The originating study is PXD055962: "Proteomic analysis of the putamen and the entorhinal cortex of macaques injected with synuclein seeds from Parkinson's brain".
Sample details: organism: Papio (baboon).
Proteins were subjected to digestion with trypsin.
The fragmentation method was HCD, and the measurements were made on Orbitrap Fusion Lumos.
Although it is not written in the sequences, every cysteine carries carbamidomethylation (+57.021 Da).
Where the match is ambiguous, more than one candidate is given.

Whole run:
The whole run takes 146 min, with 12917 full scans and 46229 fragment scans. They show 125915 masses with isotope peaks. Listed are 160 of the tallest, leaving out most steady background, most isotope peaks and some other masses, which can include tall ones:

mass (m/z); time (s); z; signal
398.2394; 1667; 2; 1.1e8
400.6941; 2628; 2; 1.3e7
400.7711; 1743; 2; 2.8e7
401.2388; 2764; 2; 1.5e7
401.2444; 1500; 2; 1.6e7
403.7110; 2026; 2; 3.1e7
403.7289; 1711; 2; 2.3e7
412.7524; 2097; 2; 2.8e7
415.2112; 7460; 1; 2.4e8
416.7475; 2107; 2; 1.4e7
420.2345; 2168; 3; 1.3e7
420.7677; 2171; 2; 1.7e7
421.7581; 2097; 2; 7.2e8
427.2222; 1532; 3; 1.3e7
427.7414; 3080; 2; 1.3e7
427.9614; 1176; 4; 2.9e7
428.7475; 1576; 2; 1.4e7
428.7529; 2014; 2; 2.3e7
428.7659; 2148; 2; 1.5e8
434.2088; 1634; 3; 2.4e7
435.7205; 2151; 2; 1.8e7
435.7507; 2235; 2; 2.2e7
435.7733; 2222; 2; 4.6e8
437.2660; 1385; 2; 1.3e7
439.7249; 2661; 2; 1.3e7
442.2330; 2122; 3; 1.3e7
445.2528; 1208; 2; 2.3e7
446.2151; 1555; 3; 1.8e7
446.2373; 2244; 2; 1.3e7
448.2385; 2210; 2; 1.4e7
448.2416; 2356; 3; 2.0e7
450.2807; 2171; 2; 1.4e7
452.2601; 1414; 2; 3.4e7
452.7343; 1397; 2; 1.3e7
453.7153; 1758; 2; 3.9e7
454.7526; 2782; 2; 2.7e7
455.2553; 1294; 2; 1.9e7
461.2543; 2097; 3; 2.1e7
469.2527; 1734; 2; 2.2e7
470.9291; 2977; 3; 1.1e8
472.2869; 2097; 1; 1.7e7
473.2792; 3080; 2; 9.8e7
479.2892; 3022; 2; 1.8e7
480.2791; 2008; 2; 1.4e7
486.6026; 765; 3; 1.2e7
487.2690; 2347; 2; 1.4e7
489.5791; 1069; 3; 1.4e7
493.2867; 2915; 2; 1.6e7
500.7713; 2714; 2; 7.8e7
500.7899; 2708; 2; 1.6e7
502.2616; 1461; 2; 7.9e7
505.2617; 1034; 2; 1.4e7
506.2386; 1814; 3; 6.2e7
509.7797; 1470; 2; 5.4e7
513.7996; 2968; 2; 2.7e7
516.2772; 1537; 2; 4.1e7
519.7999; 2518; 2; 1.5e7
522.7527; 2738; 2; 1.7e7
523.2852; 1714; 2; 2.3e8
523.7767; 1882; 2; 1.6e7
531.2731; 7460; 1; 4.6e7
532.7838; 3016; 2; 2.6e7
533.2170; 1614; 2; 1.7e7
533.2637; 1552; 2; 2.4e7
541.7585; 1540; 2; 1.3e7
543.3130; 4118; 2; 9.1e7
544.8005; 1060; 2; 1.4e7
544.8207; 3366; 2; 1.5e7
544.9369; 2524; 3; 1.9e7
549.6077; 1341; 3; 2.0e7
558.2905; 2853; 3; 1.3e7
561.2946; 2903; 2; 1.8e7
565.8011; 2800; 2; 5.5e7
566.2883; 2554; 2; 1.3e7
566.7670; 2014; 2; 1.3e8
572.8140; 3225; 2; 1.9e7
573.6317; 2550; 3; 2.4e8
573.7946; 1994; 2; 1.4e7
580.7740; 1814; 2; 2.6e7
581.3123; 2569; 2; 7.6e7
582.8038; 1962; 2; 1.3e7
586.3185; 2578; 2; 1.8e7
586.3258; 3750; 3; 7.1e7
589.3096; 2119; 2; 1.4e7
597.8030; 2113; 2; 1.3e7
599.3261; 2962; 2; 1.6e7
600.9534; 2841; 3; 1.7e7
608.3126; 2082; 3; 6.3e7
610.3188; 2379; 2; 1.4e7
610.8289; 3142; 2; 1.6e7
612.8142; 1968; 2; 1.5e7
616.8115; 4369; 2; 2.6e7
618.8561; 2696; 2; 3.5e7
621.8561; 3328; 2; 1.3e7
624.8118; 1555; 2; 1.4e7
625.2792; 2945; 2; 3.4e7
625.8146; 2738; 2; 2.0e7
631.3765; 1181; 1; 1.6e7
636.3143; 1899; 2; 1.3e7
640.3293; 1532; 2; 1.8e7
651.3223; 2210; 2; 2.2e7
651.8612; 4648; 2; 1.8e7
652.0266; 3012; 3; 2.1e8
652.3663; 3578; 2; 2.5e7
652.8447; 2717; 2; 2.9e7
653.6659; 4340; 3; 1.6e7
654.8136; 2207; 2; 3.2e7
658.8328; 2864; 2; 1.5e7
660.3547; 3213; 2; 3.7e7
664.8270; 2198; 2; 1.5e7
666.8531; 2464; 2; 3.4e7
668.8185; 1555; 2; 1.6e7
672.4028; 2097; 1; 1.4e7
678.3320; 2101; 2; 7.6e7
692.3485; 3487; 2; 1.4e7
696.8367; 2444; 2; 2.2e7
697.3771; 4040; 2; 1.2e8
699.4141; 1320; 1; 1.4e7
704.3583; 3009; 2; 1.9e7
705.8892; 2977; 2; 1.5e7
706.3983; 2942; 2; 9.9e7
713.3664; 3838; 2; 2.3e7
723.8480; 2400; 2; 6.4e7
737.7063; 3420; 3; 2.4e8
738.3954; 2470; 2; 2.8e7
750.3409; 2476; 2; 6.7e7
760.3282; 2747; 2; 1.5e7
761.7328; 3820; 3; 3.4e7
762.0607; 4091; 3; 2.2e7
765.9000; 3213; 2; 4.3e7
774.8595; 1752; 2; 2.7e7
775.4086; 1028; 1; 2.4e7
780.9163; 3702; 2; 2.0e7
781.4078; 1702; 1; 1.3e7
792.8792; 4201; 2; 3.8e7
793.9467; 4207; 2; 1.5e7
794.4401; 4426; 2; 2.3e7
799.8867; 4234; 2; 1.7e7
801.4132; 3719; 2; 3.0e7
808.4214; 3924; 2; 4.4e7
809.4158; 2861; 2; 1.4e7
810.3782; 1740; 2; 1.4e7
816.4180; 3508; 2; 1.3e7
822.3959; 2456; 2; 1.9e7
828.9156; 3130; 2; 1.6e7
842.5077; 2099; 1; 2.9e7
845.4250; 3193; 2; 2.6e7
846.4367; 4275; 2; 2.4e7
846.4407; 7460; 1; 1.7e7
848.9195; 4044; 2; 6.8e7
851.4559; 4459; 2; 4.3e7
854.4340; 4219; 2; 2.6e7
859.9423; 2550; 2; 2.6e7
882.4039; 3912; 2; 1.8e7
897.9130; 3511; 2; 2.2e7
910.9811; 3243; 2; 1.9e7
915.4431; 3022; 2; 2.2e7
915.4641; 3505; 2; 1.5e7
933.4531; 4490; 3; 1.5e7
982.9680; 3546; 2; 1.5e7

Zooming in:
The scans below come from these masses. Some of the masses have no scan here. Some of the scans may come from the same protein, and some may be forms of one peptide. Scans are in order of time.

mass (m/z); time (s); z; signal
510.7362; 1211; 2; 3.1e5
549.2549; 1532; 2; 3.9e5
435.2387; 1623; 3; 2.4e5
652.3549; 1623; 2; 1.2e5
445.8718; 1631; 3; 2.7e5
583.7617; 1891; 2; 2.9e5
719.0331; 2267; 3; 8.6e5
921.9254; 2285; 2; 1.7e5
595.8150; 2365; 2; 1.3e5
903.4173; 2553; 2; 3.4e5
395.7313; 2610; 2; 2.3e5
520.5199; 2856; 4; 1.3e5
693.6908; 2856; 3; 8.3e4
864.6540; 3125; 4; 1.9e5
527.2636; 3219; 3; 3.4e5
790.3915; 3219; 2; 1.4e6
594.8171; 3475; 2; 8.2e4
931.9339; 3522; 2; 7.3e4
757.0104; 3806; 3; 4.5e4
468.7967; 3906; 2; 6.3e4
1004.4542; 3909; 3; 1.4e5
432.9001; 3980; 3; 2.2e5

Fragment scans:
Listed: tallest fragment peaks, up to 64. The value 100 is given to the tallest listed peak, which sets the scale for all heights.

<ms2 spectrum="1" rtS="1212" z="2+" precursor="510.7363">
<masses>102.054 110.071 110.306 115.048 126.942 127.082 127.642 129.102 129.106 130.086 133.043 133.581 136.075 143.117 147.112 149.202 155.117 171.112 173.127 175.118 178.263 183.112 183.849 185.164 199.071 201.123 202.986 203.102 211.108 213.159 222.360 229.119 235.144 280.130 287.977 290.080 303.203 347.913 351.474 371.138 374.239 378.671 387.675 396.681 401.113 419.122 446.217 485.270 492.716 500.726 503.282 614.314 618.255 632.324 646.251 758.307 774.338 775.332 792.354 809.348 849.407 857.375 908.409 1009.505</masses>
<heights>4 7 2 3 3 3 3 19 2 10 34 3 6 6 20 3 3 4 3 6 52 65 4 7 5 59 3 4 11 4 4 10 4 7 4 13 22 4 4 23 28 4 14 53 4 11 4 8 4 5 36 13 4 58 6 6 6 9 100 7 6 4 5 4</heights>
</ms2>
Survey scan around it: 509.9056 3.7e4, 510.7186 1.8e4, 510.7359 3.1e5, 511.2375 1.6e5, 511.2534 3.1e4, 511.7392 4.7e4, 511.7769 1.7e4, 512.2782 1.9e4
Fragment matches: y1+ 147.112, y3+ 303.203, y4+ 374.239, y5+ 503.282, y6+ 632.324, y7+ 792.354, y7++ 396.681, y8++ 446.217, b2+ 229.119, y1-H2O+ 129.102, y1-NH3+ 130.086, y5-H2O+ 485.270, y6-H2O+ 614.314, y7-H2O+ 774.338, y7-NH3+ 775.332, y7-H2O++ 387.675, b2-H2O+ 211.108, b3-H2O+ 371.138, a1+ 102.054, a2+ 201.123, internal-CE 290.080, internal-CEE-H2O 401.113, internal-CEE 419.122, C(cam) immonium 133.043
Match: EVCEEAGVK
Confidence: 99%
From: diphosphoinositol-polyphosphate diphosphatase (A0A8I5NF64, Papio anubis)

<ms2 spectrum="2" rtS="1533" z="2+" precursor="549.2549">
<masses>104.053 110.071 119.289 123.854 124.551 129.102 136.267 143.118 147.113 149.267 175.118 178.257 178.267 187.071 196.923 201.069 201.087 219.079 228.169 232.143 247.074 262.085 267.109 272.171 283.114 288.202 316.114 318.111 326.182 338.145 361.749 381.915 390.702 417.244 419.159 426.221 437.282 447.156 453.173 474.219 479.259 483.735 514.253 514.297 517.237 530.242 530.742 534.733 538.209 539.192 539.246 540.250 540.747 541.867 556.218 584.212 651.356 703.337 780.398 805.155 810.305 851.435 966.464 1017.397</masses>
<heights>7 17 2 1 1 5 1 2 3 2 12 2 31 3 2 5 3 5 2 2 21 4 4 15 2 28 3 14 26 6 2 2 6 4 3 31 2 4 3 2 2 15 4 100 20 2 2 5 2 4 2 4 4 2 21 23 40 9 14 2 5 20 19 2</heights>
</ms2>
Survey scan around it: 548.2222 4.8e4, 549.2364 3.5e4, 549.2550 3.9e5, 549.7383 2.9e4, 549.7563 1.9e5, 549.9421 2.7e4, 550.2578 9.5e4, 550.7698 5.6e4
Fragment matches: y1+ 175.118, y2+ 288.202, y3+ 417.244, y4+ 514.297, y5+ 651.356, y5++ 326.182, y6+ 780.398, y6++ 390.702, y7+ 851.435, y7++ 426.221, y8+ 966.464, y8++ 483.735, b2+ 247.074, b3+ 318.111, b4+ 447.156, b5+ 584.212, b7+ 810.305, a2+ 219.079, a4+ 419.159, a5+ 556.218, precursor-H2O++ 540.250, precursor-NH3++ 540.747, internal-DA 187.071, internal-AE 201.087, internal-EH 267.109, internal-DAE 316.114, internal-AEH 338.145, internal-DAEH 453.173, M immonium 104.053, H immonium 110.071
Match: MDAEHPELR
Confidence: 99%
From: Secernin 1 (A0A096MSI2, Papio anubis)

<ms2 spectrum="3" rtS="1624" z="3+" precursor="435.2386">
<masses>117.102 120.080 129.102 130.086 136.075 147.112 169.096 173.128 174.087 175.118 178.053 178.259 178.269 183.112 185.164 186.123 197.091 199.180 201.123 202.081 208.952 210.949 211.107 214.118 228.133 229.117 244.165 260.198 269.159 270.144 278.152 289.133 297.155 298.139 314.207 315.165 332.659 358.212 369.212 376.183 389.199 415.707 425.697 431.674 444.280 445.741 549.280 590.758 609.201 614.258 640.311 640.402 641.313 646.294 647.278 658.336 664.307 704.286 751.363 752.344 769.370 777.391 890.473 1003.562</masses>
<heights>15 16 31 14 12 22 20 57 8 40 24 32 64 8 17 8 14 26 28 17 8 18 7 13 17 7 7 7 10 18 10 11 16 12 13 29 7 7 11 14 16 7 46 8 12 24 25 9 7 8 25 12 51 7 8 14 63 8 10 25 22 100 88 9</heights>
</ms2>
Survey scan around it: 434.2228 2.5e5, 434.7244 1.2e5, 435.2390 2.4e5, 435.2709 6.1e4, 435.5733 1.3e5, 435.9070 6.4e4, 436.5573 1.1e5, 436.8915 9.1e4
Fragment matches: y1+ 147.112, y4+ 549.280, y5+ 664.307, y5++ 332.659, y6+ 777.391, y6++ 389.199, y7+ 890.473, y7++ 445.741, y8+ 1003.562, b2+ 214.118, b6+ 640.402, y1-H2O+ 129.102, y1-NH3+ 130.086, y5-H2O+ 646.294, y5-NH3+ 647.278, b2-NH3+ 197.091, a2+ 186.123, internal-NSI-H2O 297.155, internal-SII 314.207, internal-NSI 315.165
Match: VNSIIIDNCKK
Confidence: 99%
From: Adenylyl cyclase-associated protein (CAP2, A0A096NL41, Papio anubis)

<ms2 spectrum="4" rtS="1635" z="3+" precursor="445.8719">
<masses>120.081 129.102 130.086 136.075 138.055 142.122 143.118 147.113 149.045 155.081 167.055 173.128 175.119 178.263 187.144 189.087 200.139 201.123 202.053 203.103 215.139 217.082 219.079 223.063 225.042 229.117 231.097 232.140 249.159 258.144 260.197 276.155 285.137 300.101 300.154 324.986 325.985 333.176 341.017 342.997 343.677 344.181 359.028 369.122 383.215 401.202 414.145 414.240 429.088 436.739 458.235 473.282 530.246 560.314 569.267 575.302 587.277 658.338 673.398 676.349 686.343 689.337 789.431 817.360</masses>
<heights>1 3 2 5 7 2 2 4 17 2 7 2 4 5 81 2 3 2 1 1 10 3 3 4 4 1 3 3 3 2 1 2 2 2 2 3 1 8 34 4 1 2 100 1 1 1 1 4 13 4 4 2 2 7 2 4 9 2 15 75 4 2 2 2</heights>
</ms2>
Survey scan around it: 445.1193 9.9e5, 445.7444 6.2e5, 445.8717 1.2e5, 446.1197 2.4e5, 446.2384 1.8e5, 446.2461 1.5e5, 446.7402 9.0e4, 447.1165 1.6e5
Fragment matches: y1+ 147.113, y2+ 276.155, y3++ 203.103, b2++ 129.102, y1-NH3+ 130.086, y2-H2O+ 258.144
Match: KKECCAGPEEK
Confidence: 60%
From: Pecanex-like protein (PCNX1, A0A8I5MX28, Papio anubis), if the peptide is right

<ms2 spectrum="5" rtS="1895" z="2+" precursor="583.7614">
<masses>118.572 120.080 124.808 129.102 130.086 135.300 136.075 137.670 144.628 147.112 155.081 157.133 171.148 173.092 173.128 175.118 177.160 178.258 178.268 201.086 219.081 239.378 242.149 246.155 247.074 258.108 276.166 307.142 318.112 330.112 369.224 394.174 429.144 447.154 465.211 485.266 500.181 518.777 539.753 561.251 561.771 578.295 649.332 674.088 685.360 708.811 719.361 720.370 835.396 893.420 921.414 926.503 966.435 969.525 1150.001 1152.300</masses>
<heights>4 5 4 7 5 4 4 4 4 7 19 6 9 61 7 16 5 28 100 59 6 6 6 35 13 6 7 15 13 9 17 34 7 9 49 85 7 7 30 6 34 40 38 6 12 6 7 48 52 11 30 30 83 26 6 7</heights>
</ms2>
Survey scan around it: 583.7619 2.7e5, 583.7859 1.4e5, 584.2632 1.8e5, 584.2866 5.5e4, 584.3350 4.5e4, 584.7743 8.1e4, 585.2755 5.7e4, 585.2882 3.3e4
Fragment matches: y1+ 147.112, y2+ 307.142, y3+ 394.174, y4+ 465.211, y5+ 578.295, y6+ 649.332, y7+ 720.370, y8+ 835.396, y9+ 966.435, b2+ 201.086, b4+ 447.154, y1-H2O+ 129.102, y1-NH3+ 130.086, b4-H2O+ 429.144, b5-H2O+ 500.181, a2+ 173.092, internal-MD-CO 219.081, internal-MD 247.074, internal-DAA 258.108, internal-MDA 318.112
Match: AEMDAAIASCK
Confidence: 99%
From: Methylmalonate-semialdehyde/malonate-semialdehyde dehydrogenase [acylating], mitochondrial (ALDH6A1, A0A096N5G8, Papio anubis)

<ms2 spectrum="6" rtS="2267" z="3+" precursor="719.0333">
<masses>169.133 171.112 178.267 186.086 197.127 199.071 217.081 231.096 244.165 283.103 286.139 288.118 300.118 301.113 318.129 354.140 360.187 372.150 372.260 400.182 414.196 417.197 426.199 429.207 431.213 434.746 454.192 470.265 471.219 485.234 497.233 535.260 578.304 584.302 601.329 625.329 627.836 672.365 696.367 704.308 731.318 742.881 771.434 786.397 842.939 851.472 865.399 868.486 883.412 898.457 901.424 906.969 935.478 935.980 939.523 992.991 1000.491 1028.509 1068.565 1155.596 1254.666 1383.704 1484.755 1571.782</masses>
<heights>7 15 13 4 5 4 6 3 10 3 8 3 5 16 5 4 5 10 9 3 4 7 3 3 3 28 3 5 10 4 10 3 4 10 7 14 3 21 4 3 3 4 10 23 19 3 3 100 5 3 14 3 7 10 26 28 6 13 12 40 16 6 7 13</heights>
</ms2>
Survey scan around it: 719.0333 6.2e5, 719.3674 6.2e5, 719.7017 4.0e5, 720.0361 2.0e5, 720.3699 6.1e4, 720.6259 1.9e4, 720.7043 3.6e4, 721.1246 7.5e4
Fragment matches: y2+ 244.165, y3+ 372.260, y5+ 601.329, y6+ 672.365, y7+ 771.434, y8+ 868.486, y8++ 434.746, y9+ 939.523, y9++ 470.265, y10+ 1068.565, y11+ 1155.596, y11++ 578.304, y12+ 1254.666, y12++ 627.836, y13+ 1383.704, y14+ 1484.755, y14++ 742.881, y15+ 1571.782, y15++ 786.397, y16++ 842.939, y17++ 906.969, y18++ 935.478, y19++ 992.991, y20++ 1028.509, b2+ 171.112, b3+ 286.139, b5+ 471.219, b6+ 584.302, b9+ 901.424, b10+ 1000.491, y17-NH3++ 898.457, b5-NH3+ 454.192, b9-H2O+ 883.412, internal-PV-CO 169.133, internal-GQ 186.086, internal-PV 197.127, internal-SE-H2O 199.071, internal-SE 217.081, internal-TE 231.096, internal-SEA 288.118, internal-STE-H2O 300.118, internal-DGQ 301.113, internal-STE 318.129, internal-ADGQ 372.150, internal-VAND 400.182, internal-DGQI 414.196, internal-STEV 417.197, internal-ANDK 429.207, internal-ISTE 431.213, internal-PVAND 497.233, internal-PVANDK 625.329, y18++ iso1 935.980
Match: VADGQISTEVSEAPVANDKPK
Confidence: 99%
From: Transporter (SLC6A1, A0A2I3M859, Papio anubis)

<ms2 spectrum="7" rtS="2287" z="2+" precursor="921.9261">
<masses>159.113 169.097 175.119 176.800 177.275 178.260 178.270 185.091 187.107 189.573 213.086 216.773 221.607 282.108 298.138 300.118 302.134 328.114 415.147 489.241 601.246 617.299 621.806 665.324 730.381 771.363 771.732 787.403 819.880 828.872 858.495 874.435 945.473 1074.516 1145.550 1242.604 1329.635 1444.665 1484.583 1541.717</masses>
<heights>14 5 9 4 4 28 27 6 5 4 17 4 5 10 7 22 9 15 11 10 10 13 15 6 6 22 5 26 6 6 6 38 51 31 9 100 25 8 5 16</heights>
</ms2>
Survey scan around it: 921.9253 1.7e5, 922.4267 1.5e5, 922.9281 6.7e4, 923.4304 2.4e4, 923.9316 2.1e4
Fragment matches: y1+ 175.119, y4+ 489.241, y5+ 617.299, y6+ 730.381, y7+ 787.403, y8+ 874.435, y9+ 945.473, y10+ 1074.516, y11+ 1145.550, y12+ 1242.604, y12++ 621.806, y13+ 1329.635, y13++ 665.324, y14+ 1444.665, y15+ 1541.717, y15++ 771.363, y16++ 828.872, b2+ 187.107, b3+ 302.134, b6+ 601.246, b2-H2O+ 169.097, a2+ 159.113, internal-SP 185.091, internal-DP 213.086, internal-PDS-H2O 282.108, internal-PAE 298.138, internal-PDS 300.118, internal-DPD 328.114, internal-DPDS 415.147
Match: SVDPDSPAEASGLQAQDR
Confidence: 99%
From: Na(+)/H(+) exchange regulatory cofactor NHE-RF (NHERF1, A0A096NSQ7, Papio anubis)

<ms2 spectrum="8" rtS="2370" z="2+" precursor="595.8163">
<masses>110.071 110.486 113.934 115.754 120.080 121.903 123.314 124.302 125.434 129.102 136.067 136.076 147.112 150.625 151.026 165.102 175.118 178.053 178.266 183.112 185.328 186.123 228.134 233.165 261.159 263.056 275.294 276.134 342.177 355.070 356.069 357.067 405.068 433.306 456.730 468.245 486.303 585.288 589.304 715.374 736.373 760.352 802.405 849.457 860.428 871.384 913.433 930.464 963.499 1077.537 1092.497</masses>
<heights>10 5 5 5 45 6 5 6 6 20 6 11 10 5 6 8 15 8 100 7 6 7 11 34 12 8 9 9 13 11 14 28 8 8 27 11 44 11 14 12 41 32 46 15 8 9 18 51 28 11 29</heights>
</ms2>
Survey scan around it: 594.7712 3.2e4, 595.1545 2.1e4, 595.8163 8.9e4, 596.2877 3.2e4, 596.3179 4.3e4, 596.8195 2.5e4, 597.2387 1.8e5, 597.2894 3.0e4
Fragment matches: y1+ 175.118, y5+ 589.304, y6+ 736.373, y7+ 849.457, y8+ 963.499, y9+ 1077.537, b2+ 228.134, b3+ 342.177, F immonium 120.080
Match: INNLFNTQAR
Confidence: 99%
From: Sphingomyelin phosphodiesterase 3 (SMPD3, A0A096NPI5, Papio anubis)

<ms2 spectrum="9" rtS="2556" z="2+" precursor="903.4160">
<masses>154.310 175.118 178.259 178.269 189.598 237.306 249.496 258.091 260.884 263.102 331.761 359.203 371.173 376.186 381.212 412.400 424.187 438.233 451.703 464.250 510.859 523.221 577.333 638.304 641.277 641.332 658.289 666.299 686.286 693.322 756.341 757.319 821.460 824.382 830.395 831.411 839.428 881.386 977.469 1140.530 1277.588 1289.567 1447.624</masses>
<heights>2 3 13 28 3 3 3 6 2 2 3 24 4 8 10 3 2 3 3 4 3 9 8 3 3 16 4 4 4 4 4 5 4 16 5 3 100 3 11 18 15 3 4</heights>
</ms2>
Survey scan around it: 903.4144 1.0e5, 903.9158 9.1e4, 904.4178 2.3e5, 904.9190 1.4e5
Fragment matches: y1+ 175.118, y3+ 359.203, y8+ 830.395, y9+ 977.469, y10+ 1140.530, y11+ 1277.588, y14++ 824.382, b6+ 666.299, b13+ 1447.624, a6+ 638.304, internal-PCI 371.173
Match: SAPCIHYFTGTPDPSR
Confidence: 90%
From: Secernin 1 (A0A096MSI2, Papio anubis)

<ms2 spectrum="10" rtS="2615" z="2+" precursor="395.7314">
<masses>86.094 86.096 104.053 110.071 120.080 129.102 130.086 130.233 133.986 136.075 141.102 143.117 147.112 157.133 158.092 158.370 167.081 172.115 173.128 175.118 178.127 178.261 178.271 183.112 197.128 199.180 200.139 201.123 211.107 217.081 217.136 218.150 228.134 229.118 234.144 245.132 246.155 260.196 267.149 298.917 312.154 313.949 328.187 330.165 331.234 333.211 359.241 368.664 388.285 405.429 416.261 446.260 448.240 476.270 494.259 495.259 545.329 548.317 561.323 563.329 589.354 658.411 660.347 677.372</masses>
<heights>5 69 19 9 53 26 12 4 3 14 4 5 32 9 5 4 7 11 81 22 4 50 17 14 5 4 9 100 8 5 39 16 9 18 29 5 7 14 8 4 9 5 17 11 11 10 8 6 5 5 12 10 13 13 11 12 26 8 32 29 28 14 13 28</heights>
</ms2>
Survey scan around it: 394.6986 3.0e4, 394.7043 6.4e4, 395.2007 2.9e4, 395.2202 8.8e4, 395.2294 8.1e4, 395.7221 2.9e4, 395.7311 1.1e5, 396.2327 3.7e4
Fragment matches: y1+ 175.118, y2+ 246.155, y3+ 359.241, y4+ 416.261, y5+ 563.329, y6+ 677.372, b2+ 228.134, y1-NH3+ 158.092, y6-NH3+ 660.347, b2-NH3+ 211.107, a2+ 200.139, L/I immonium 86.096, F immonium 120.080
Match: LNFGLAR
Confidence: 99%
From: Triokinase/FMN cyclase (TKFC, A0A096MPA6, Papio anubis)
Likely also present: MLVDLAK, charge 2, m/z 395.23; its peaks: y1+ 147.112, y2+ 218.150, b2+ 245.132, y3+ 331.234, y4+ 446.260, y5+ 545.329, y6+ 658.411

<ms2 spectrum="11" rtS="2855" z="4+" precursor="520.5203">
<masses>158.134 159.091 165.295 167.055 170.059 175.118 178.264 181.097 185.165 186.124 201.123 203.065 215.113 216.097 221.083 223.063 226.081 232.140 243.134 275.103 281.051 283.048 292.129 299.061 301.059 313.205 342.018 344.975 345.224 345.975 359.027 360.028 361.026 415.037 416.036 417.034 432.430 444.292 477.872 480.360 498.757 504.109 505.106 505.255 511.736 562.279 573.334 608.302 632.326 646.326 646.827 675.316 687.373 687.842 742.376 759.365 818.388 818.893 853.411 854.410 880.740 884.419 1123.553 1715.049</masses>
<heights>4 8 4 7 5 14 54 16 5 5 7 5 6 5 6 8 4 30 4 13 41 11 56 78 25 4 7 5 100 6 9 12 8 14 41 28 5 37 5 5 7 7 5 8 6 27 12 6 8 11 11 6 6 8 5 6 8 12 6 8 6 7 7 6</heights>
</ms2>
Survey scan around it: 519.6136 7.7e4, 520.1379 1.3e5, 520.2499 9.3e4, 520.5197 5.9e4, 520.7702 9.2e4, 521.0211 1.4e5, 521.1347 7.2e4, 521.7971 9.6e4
Fragment matches: y1+ 175.118, y2+ 232.140, y3+ 345.224, y4+ 444.292, y5+ 573.334, y6+ 687.373, b2+ 203.065, b6+ 759.365, b8++ 505.255, b9+ 1123.553, b9++ 562.279, b11++ 646.326, b14++ 818.388, y2-NH3+ 215.113, b12-H2O++ 687.842, W immonium 159.091, b11++ iso1 646.827, b14++ iso1 818.893
Match: SDKWIEIHNPATNEVIGR
Confidence: 99%
From: Methylmalonate-semialdehyde/malonate-semialdehyde dehydrogenase [acylating], mitochondrial (ALDH6A1, A0A096N5G8, Papio anubis)

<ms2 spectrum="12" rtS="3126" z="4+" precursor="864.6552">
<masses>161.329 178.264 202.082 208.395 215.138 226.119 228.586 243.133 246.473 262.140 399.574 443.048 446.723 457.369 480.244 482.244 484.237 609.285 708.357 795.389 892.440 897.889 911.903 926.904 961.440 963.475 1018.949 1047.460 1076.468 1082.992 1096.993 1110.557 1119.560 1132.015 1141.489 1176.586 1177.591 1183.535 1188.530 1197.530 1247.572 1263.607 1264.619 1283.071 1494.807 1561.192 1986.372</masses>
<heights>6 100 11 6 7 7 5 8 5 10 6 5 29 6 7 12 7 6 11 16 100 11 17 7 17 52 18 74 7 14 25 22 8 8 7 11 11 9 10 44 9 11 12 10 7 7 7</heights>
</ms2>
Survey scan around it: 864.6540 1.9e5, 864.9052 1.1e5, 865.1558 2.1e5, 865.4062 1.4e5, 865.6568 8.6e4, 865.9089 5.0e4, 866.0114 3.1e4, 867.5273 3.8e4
Fragment matches: y2+ 262.140, y4+ 480.244, y5+ 609.285, y6+ 708.357, y7+ 795.389, y8+ 892.440, y8++ 446.723, y9+ 963.475, y9++ 482.244, y11+ 1119.560, y12+ 1176.586, y13+ 1263.607, y22++ 1076.468, b2+ 243.133, b10+ 1110.557, b17++ 911.903, b18++ 961.440, b19++ 1018.949, b20++ 1047.460, b21++ 1096.993, b24++ 1197.530, b24-H2O++ 1188.530, a2+ 215.138, internal-SGG 202.082, internal-PSVEA 484.237, y12+ iso1 1177.591, y13+ iso1 1264.619
Match: LESLSAESHRPPGDCGEVN[Deamidated]GVSGGVAPSVEAFDK
Confidence: 98%
From: Adenylyl cyclase-associated protein (CAP2, A0A096NL41, Papio anubis)

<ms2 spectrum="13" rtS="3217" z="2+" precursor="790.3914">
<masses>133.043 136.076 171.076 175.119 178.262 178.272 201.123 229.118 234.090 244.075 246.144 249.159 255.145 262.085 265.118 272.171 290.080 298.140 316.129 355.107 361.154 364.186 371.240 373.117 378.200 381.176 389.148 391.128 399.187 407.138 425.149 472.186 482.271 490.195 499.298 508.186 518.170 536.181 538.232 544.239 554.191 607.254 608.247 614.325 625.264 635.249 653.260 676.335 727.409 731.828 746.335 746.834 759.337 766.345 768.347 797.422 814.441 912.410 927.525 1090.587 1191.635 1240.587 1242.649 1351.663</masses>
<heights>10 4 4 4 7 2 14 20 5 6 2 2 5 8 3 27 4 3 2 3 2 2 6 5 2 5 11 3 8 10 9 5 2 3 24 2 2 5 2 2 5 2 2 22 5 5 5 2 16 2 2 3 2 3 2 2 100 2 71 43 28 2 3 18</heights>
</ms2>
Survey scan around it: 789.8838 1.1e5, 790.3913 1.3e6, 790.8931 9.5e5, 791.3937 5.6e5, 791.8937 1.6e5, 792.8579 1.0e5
Fragment matches: y1+ 175.119, y2+ 272.171, y3+ 371.240, y4+ 499.298, y5+ 614.325, y6+ 727.409, y7+ 814.441, y8+ 927.525, y9+ 1090.587, y10+ 1191.635, y11+ 1351.663, y11++ 676.335, b2+ 229.118, b3+ 389.148, b4+ 490.195, b5+ 653.260, b6+ 766.345, y2-NH3+ 255.145, y4-NH3+ 482.271, y7-NH3+ 797.422, b4-H2O+ 472.186, b5-H2O+ 635.249, a2+ 201.123, a3+ 361.154, a5+ 625.264, internal-CT-CO 234.090, internal-CT-H2O 244.075, internal-CT 262.085, internal-TY 265.118, internal-EC 290.080, internal-YIS 364.186, internal-ECT-H2O 373.117, internal-TYI 378.200, internal-ECT 391.128, internal-CTY-H2O 407.138, internal-CTY 425.149, internal-CTYI 538.232, internal-ECTY 554.191, C(cam) immonium 133.043, Y immonium 136.076
Match: VECTYISIDQVPR
Confidence: 99%
From: Secernin 1 (A0A096MSI2, Papio anubis)

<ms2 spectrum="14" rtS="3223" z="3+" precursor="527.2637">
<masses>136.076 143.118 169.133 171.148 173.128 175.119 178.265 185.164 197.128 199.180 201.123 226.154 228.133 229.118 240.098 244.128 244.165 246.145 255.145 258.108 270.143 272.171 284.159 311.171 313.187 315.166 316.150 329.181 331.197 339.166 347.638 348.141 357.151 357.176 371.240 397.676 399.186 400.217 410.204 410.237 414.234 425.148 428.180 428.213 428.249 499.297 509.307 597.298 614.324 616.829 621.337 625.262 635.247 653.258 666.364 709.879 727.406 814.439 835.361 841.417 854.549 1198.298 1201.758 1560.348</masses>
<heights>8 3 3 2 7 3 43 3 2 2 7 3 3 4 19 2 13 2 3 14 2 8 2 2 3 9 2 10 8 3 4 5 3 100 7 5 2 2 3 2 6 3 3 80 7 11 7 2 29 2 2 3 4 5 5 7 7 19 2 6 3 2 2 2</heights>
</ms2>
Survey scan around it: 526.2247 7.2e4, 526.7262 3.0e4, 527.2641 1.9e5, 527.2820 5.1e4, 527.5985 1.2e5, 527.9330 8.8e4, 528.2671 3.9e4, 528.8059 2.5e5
Same neutral mass as scan 13, in a different charge state and at about the same time. Shared peaks include scan 13's b5+, y1+, y2+, y3+, y4+, y5+, y6+ and y7+.
Fragment matches: y1+ 175.119, y2+ 272.171, y3+ 371.240, y4+ 499.297, y5+ 614.324, y6+ 727.406, y7+ 814.439, b2+ 229.118, b5+ 653.258, y2-NH3+ 255.145, y5-NH3+ 597.298, b5-H2O+ 635.247, b7-H2O+ 835.361, a2+ 201.123, a5+ 625.262, internal-SID 316.150, internal-IDQ 357.176, internal-CTY 425.148, Y immonium 136.076
Match: VECTYISIDQVPR
Confidence: 99%
From: Secernin 1 (A0A096MSI2, Papio anubis)

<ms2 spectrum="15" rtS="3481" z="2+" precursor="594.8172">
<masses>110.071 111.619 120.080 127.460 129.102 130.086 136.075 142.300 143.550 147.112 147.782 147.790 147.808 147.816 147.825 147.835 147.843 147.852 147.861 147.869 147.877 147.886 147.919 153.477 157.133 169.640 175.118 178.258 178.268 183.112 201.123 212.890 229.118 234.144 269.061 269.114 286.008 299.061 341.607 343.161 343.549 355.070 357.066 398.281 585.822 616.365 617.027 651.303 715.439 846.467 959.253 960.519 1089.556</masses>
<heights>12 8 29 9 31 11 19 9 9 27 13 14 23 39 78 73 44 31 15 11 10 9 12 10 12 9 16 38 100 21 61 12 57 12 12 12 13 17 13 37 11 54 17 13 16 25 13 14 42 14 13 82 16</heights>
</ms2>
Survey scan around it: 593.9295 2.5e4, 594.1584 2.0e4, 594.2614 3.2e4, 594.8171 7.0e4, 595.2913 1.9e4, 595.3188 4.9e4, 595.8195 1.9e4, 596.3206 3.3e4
Fragment matches: y1+ 147.112, y5+ 616.365, y6+ 715.439, y7+ 846.467, y8+ 960.519, y9+ 1089.556, b2+ 229.118, b3+ 343.161, y1-H2O+ 129.102, y1-NH3+ 130.086, a2+ 201.123
Match: VENMVDQLLK
Confidence: 99%
From: Isoleucine--tRNA ligase, cytoplasmic (IARS1, A0A096P232, Papio anubis)

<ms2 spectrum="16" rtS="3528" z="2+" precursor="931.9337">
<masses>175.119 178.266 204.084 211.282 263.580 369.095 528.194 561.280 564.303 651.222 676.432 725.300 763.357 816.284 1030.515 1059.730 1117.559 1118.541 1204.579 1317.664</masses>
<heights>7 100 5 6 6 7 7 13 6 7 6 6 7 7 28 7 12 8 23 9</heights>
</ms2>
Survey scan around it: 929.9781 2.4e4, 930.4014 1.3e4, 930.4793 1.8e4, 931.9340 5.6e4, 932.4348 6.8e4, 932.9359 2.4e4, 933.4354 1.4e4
Fragment matches: y1+ 175.119, y5+ 561.280, y7+ 763.357, y10+ 1030.515, y12+ 1204.579, y13+ 1317.664, b5-H2O+ 528.194
Match: EEDATLSSPAVAMPTMGR
Confidence: 90%
From: Methylmalonate-semialdehyde/malonate-semialdehyde dehydrogenase [acylating], mitochondrial (ALDH6A1, A0A096N5G8, Papio anubis)

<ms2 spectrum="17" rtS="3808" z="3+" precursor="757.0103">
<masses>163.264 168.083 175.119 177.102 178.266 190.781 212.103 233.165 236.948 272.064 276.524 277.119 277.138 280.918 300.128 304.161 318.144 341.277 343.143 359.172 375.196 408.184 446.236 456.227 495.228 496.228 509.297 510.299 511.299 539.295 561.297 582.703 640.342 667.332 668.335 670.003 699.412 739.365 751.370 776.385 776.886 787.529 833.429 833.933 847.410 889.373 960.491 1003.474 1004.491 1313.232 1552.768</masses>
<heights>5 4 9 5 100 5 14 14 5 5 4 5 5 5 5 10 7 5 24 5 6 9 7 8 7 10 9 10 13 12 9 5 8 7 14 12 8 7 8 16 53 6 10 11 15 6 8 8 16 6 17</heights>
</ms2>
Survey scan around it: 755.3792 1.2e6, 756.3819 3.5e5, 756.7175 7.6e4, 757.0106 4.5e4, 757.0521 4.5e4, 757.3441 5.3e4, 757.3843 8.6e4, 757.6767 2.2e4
Fragment matches: -
Match: unknown

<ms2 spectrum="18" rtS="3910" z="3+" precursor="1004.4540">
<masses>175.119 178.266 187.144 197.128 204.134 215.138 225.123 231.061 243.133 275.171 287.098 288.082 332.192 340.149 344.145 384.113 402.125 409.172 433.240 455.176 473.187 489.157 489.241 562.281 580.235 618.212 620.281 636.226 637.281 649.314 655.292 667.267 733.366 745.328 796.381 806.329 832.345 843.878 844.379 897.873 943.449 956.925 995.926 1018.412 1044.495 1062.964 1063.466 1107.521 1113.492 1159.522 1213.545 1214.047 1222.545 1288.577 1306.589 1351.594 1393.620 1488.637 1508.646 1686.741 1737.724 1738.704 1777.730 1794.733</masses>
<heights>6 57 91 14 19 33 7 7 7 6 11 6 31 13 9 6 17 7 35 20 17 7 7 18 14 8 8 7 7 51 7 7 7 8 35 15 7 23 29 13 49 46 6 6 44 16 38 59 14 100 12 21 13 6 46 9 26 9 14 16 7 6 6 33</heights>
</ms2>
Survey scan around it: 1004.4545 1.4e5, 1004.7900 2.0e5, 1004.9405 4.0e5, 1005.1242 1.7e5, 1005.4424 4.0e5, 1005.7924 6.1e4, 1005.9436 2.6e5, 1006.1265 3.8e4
Fragment matches: y1+ 175.119, y4+ 489.241, y5+ 620.281, y6+ 733.366, y9+ 1107.521, y10+ 1222.545, y11+ 1351.594, y12+ 1488.637, y14+ 1686.741, y14++ 843.878, y16++ 956.925, y18++ 1062.964, y19++ 1113.492, y21++ 1213.545, b2+ 243.133, b4+ 473.187, b2-H2O+ 225.123, b3-H2O+ 340.149, b4-H2O+ 455.176, b6-H2O+ 655.292, b23-H2O++ 1288.577, a2+ 215.138, internal-LDD 344.145, internal-PTHED 580.235, internal-PDPEPT 637.281, y14++ iso1 844.379, y18++ iso1 1063.466, y21++ iso1 1214.047
Match: ELDDISLTPDPEPTHEDPNYLMANER
Confidence: 99%
From: RUN and FYVE domain containing 3 (A0A2I3NCK7, Papio anubis)

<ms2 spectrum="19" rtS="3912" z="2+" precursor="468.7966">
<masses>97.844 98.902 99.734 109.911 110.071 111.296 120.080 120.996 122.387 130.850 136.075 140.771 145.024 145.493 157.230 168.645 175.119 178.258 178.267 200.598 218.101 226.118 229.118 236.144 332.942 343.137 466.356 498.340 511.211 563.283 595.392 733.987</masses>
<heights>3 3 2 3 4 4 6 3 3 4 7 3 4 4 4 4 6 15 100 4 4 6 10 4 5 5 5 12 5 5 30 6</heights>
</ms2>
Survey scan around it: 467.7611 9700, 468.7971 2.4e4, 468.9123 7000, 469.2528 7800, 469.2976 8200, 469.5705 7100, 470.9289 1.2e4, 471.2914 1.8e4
Fragment matches: y1+ 175.119, y4+ 498.340, y5+ 595.392, b2+ 229.118
Match: IDIPPLLR
Confidence: 99%
From: TBC domain-containing protein kinase-like protein (TBCK, A0A096MRX2, Papio anubis)

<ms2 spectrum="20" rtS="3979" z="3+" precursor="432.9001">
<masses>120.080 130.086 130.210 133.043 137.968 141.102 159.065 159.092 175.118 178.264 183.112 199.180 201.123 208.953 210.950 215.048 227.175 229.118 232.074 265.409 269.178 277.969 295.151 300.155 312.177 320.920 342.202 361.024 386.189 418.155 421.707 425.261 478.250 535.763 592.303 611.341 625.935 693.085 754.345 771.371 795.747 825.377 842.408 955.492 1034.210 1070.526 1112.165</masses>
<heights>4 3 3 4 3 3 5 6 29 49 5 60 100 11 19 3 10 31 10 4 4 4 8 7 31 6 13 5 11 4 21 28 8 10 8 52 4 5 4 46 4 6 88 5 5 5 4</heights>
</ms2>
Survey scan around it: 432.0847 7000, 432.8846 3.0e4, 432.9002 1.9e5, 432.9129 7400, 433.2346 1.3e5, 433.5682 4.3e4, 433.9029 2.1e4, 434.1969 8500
Fragment matches: y1+ 175.118, y2+ 312.177, y3+ 425.261, y4+ 611.341, y5+ 771.371, y5++ 386.189, y6+ 842.408, y6++ 421.707, y7+ 955.492, y7++ 478.250, y8+ 1070.526, y8++ 535.763, y9++ 592.303, b2+ 227.175, b3+ 342.202, y2-NH3+ 295.151, y5-NH3+ 754.345, y6-NH3+ 825.377, a2+ 199.180, internal-LD-CO 201.123, internal-LD 229.118, internal-AC 232.074, internal-DIA 300.155, internal-ACW 418.155, C(cam) immonium 133.043, W immonium 159.092
Match: LLDIACWLHR
Confidence: 99%
From: Cathepsin D (CTSD, A9L947, Papio anubis)

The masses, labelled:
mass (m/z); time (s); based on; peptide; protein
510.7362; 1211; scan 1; EVCEEAGVK; diphosphoinositol-polyphosphate diphosphatase (A0A8I5NF64)
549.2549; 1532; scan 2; MDAEHPELR; Secernin 1 (A0A096MSI2)
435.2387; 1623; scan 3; VNSIIIDNCKK; CAP2
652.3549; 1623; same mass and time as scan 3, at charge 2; VNSIIIDNCKK; CAP2
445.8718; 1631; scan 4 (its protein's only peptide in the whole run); KKECCAGPEEK (uncertain); PCNX1, if the peptide is right (rests on one peptide)
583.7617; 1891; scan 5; AEMDAAIASCK; ALDH6A1
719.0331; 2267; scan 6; VADGQISTEVSEAPVANDKPK; SLC6A1
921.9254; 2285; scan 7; SVDPDSPAEASGLQAQDR; NHERF1
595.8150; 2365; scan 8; INNLFNTQAR; SMPD3
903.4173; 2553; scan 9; SAPCIHYFTGTPDPSR; Secernin 1 (A0A096MSI2)
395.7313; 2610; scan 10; LNFGLAR; TKFC
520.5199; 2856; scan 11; SDKWIEIHNPATNEVIGR; ALDH6A1
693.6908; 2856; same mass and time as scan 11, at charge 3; SDKWIEIHNPATNEVIGR; ALDH6A1
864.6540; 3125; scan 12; LESLSAESHRPPGDCGEVN[Deamidated]GVSGGVAPSVEAFDK; CAP2
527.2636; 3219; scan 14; VECTYISIDQVPR; Secernin 1 (A0A096MSI2)
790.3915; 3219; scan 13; VECTYISIDQVPR; Secernin 1 (A0A096MSI2)
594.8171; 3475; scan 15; VENMVDQLLK; IARS1
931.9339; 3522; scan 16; EEDATLSSPAVAMPTMGR; ALDH6A1
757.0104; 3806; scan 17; no label; -
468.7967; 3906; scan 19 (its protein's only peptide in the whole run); IDIPPLLR; TBCK (rests on one peptide)
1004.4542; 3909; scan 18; ELDDISLTPDPEPTHEDPNYLMANER; RUN and FYVE domain containing 3 (A0A2I3NCK7)
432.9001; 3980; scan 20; LLDIACWLHR; CTSD

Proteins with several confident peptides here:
- Scans 2, 9, 13 and 14: 3 peptides of Secernin 1 (A0A096MSI2, Papio anubis). These scans cover residues 118-130, 263-271 and 353-368 of its 480 residues.
- Scans 3 and 12: 2 peptides of Adenylyl cyclase-associated protein (CAP2, A0A096NL41, Papio anubis). These scans cover residues 18-51 and 370-380 of its 477 residues.
- Scans 5, 11 and 16: 3 peptides of Methylmalonate-semialdehyde/malonate-semialdehyde dehydrogenase [acylating], mitochondrial (ALDH6A1, A0A096N5G8, Papio anubis). These scans cover residues 55-72, 79-89 and 520-537 of its 537 residues.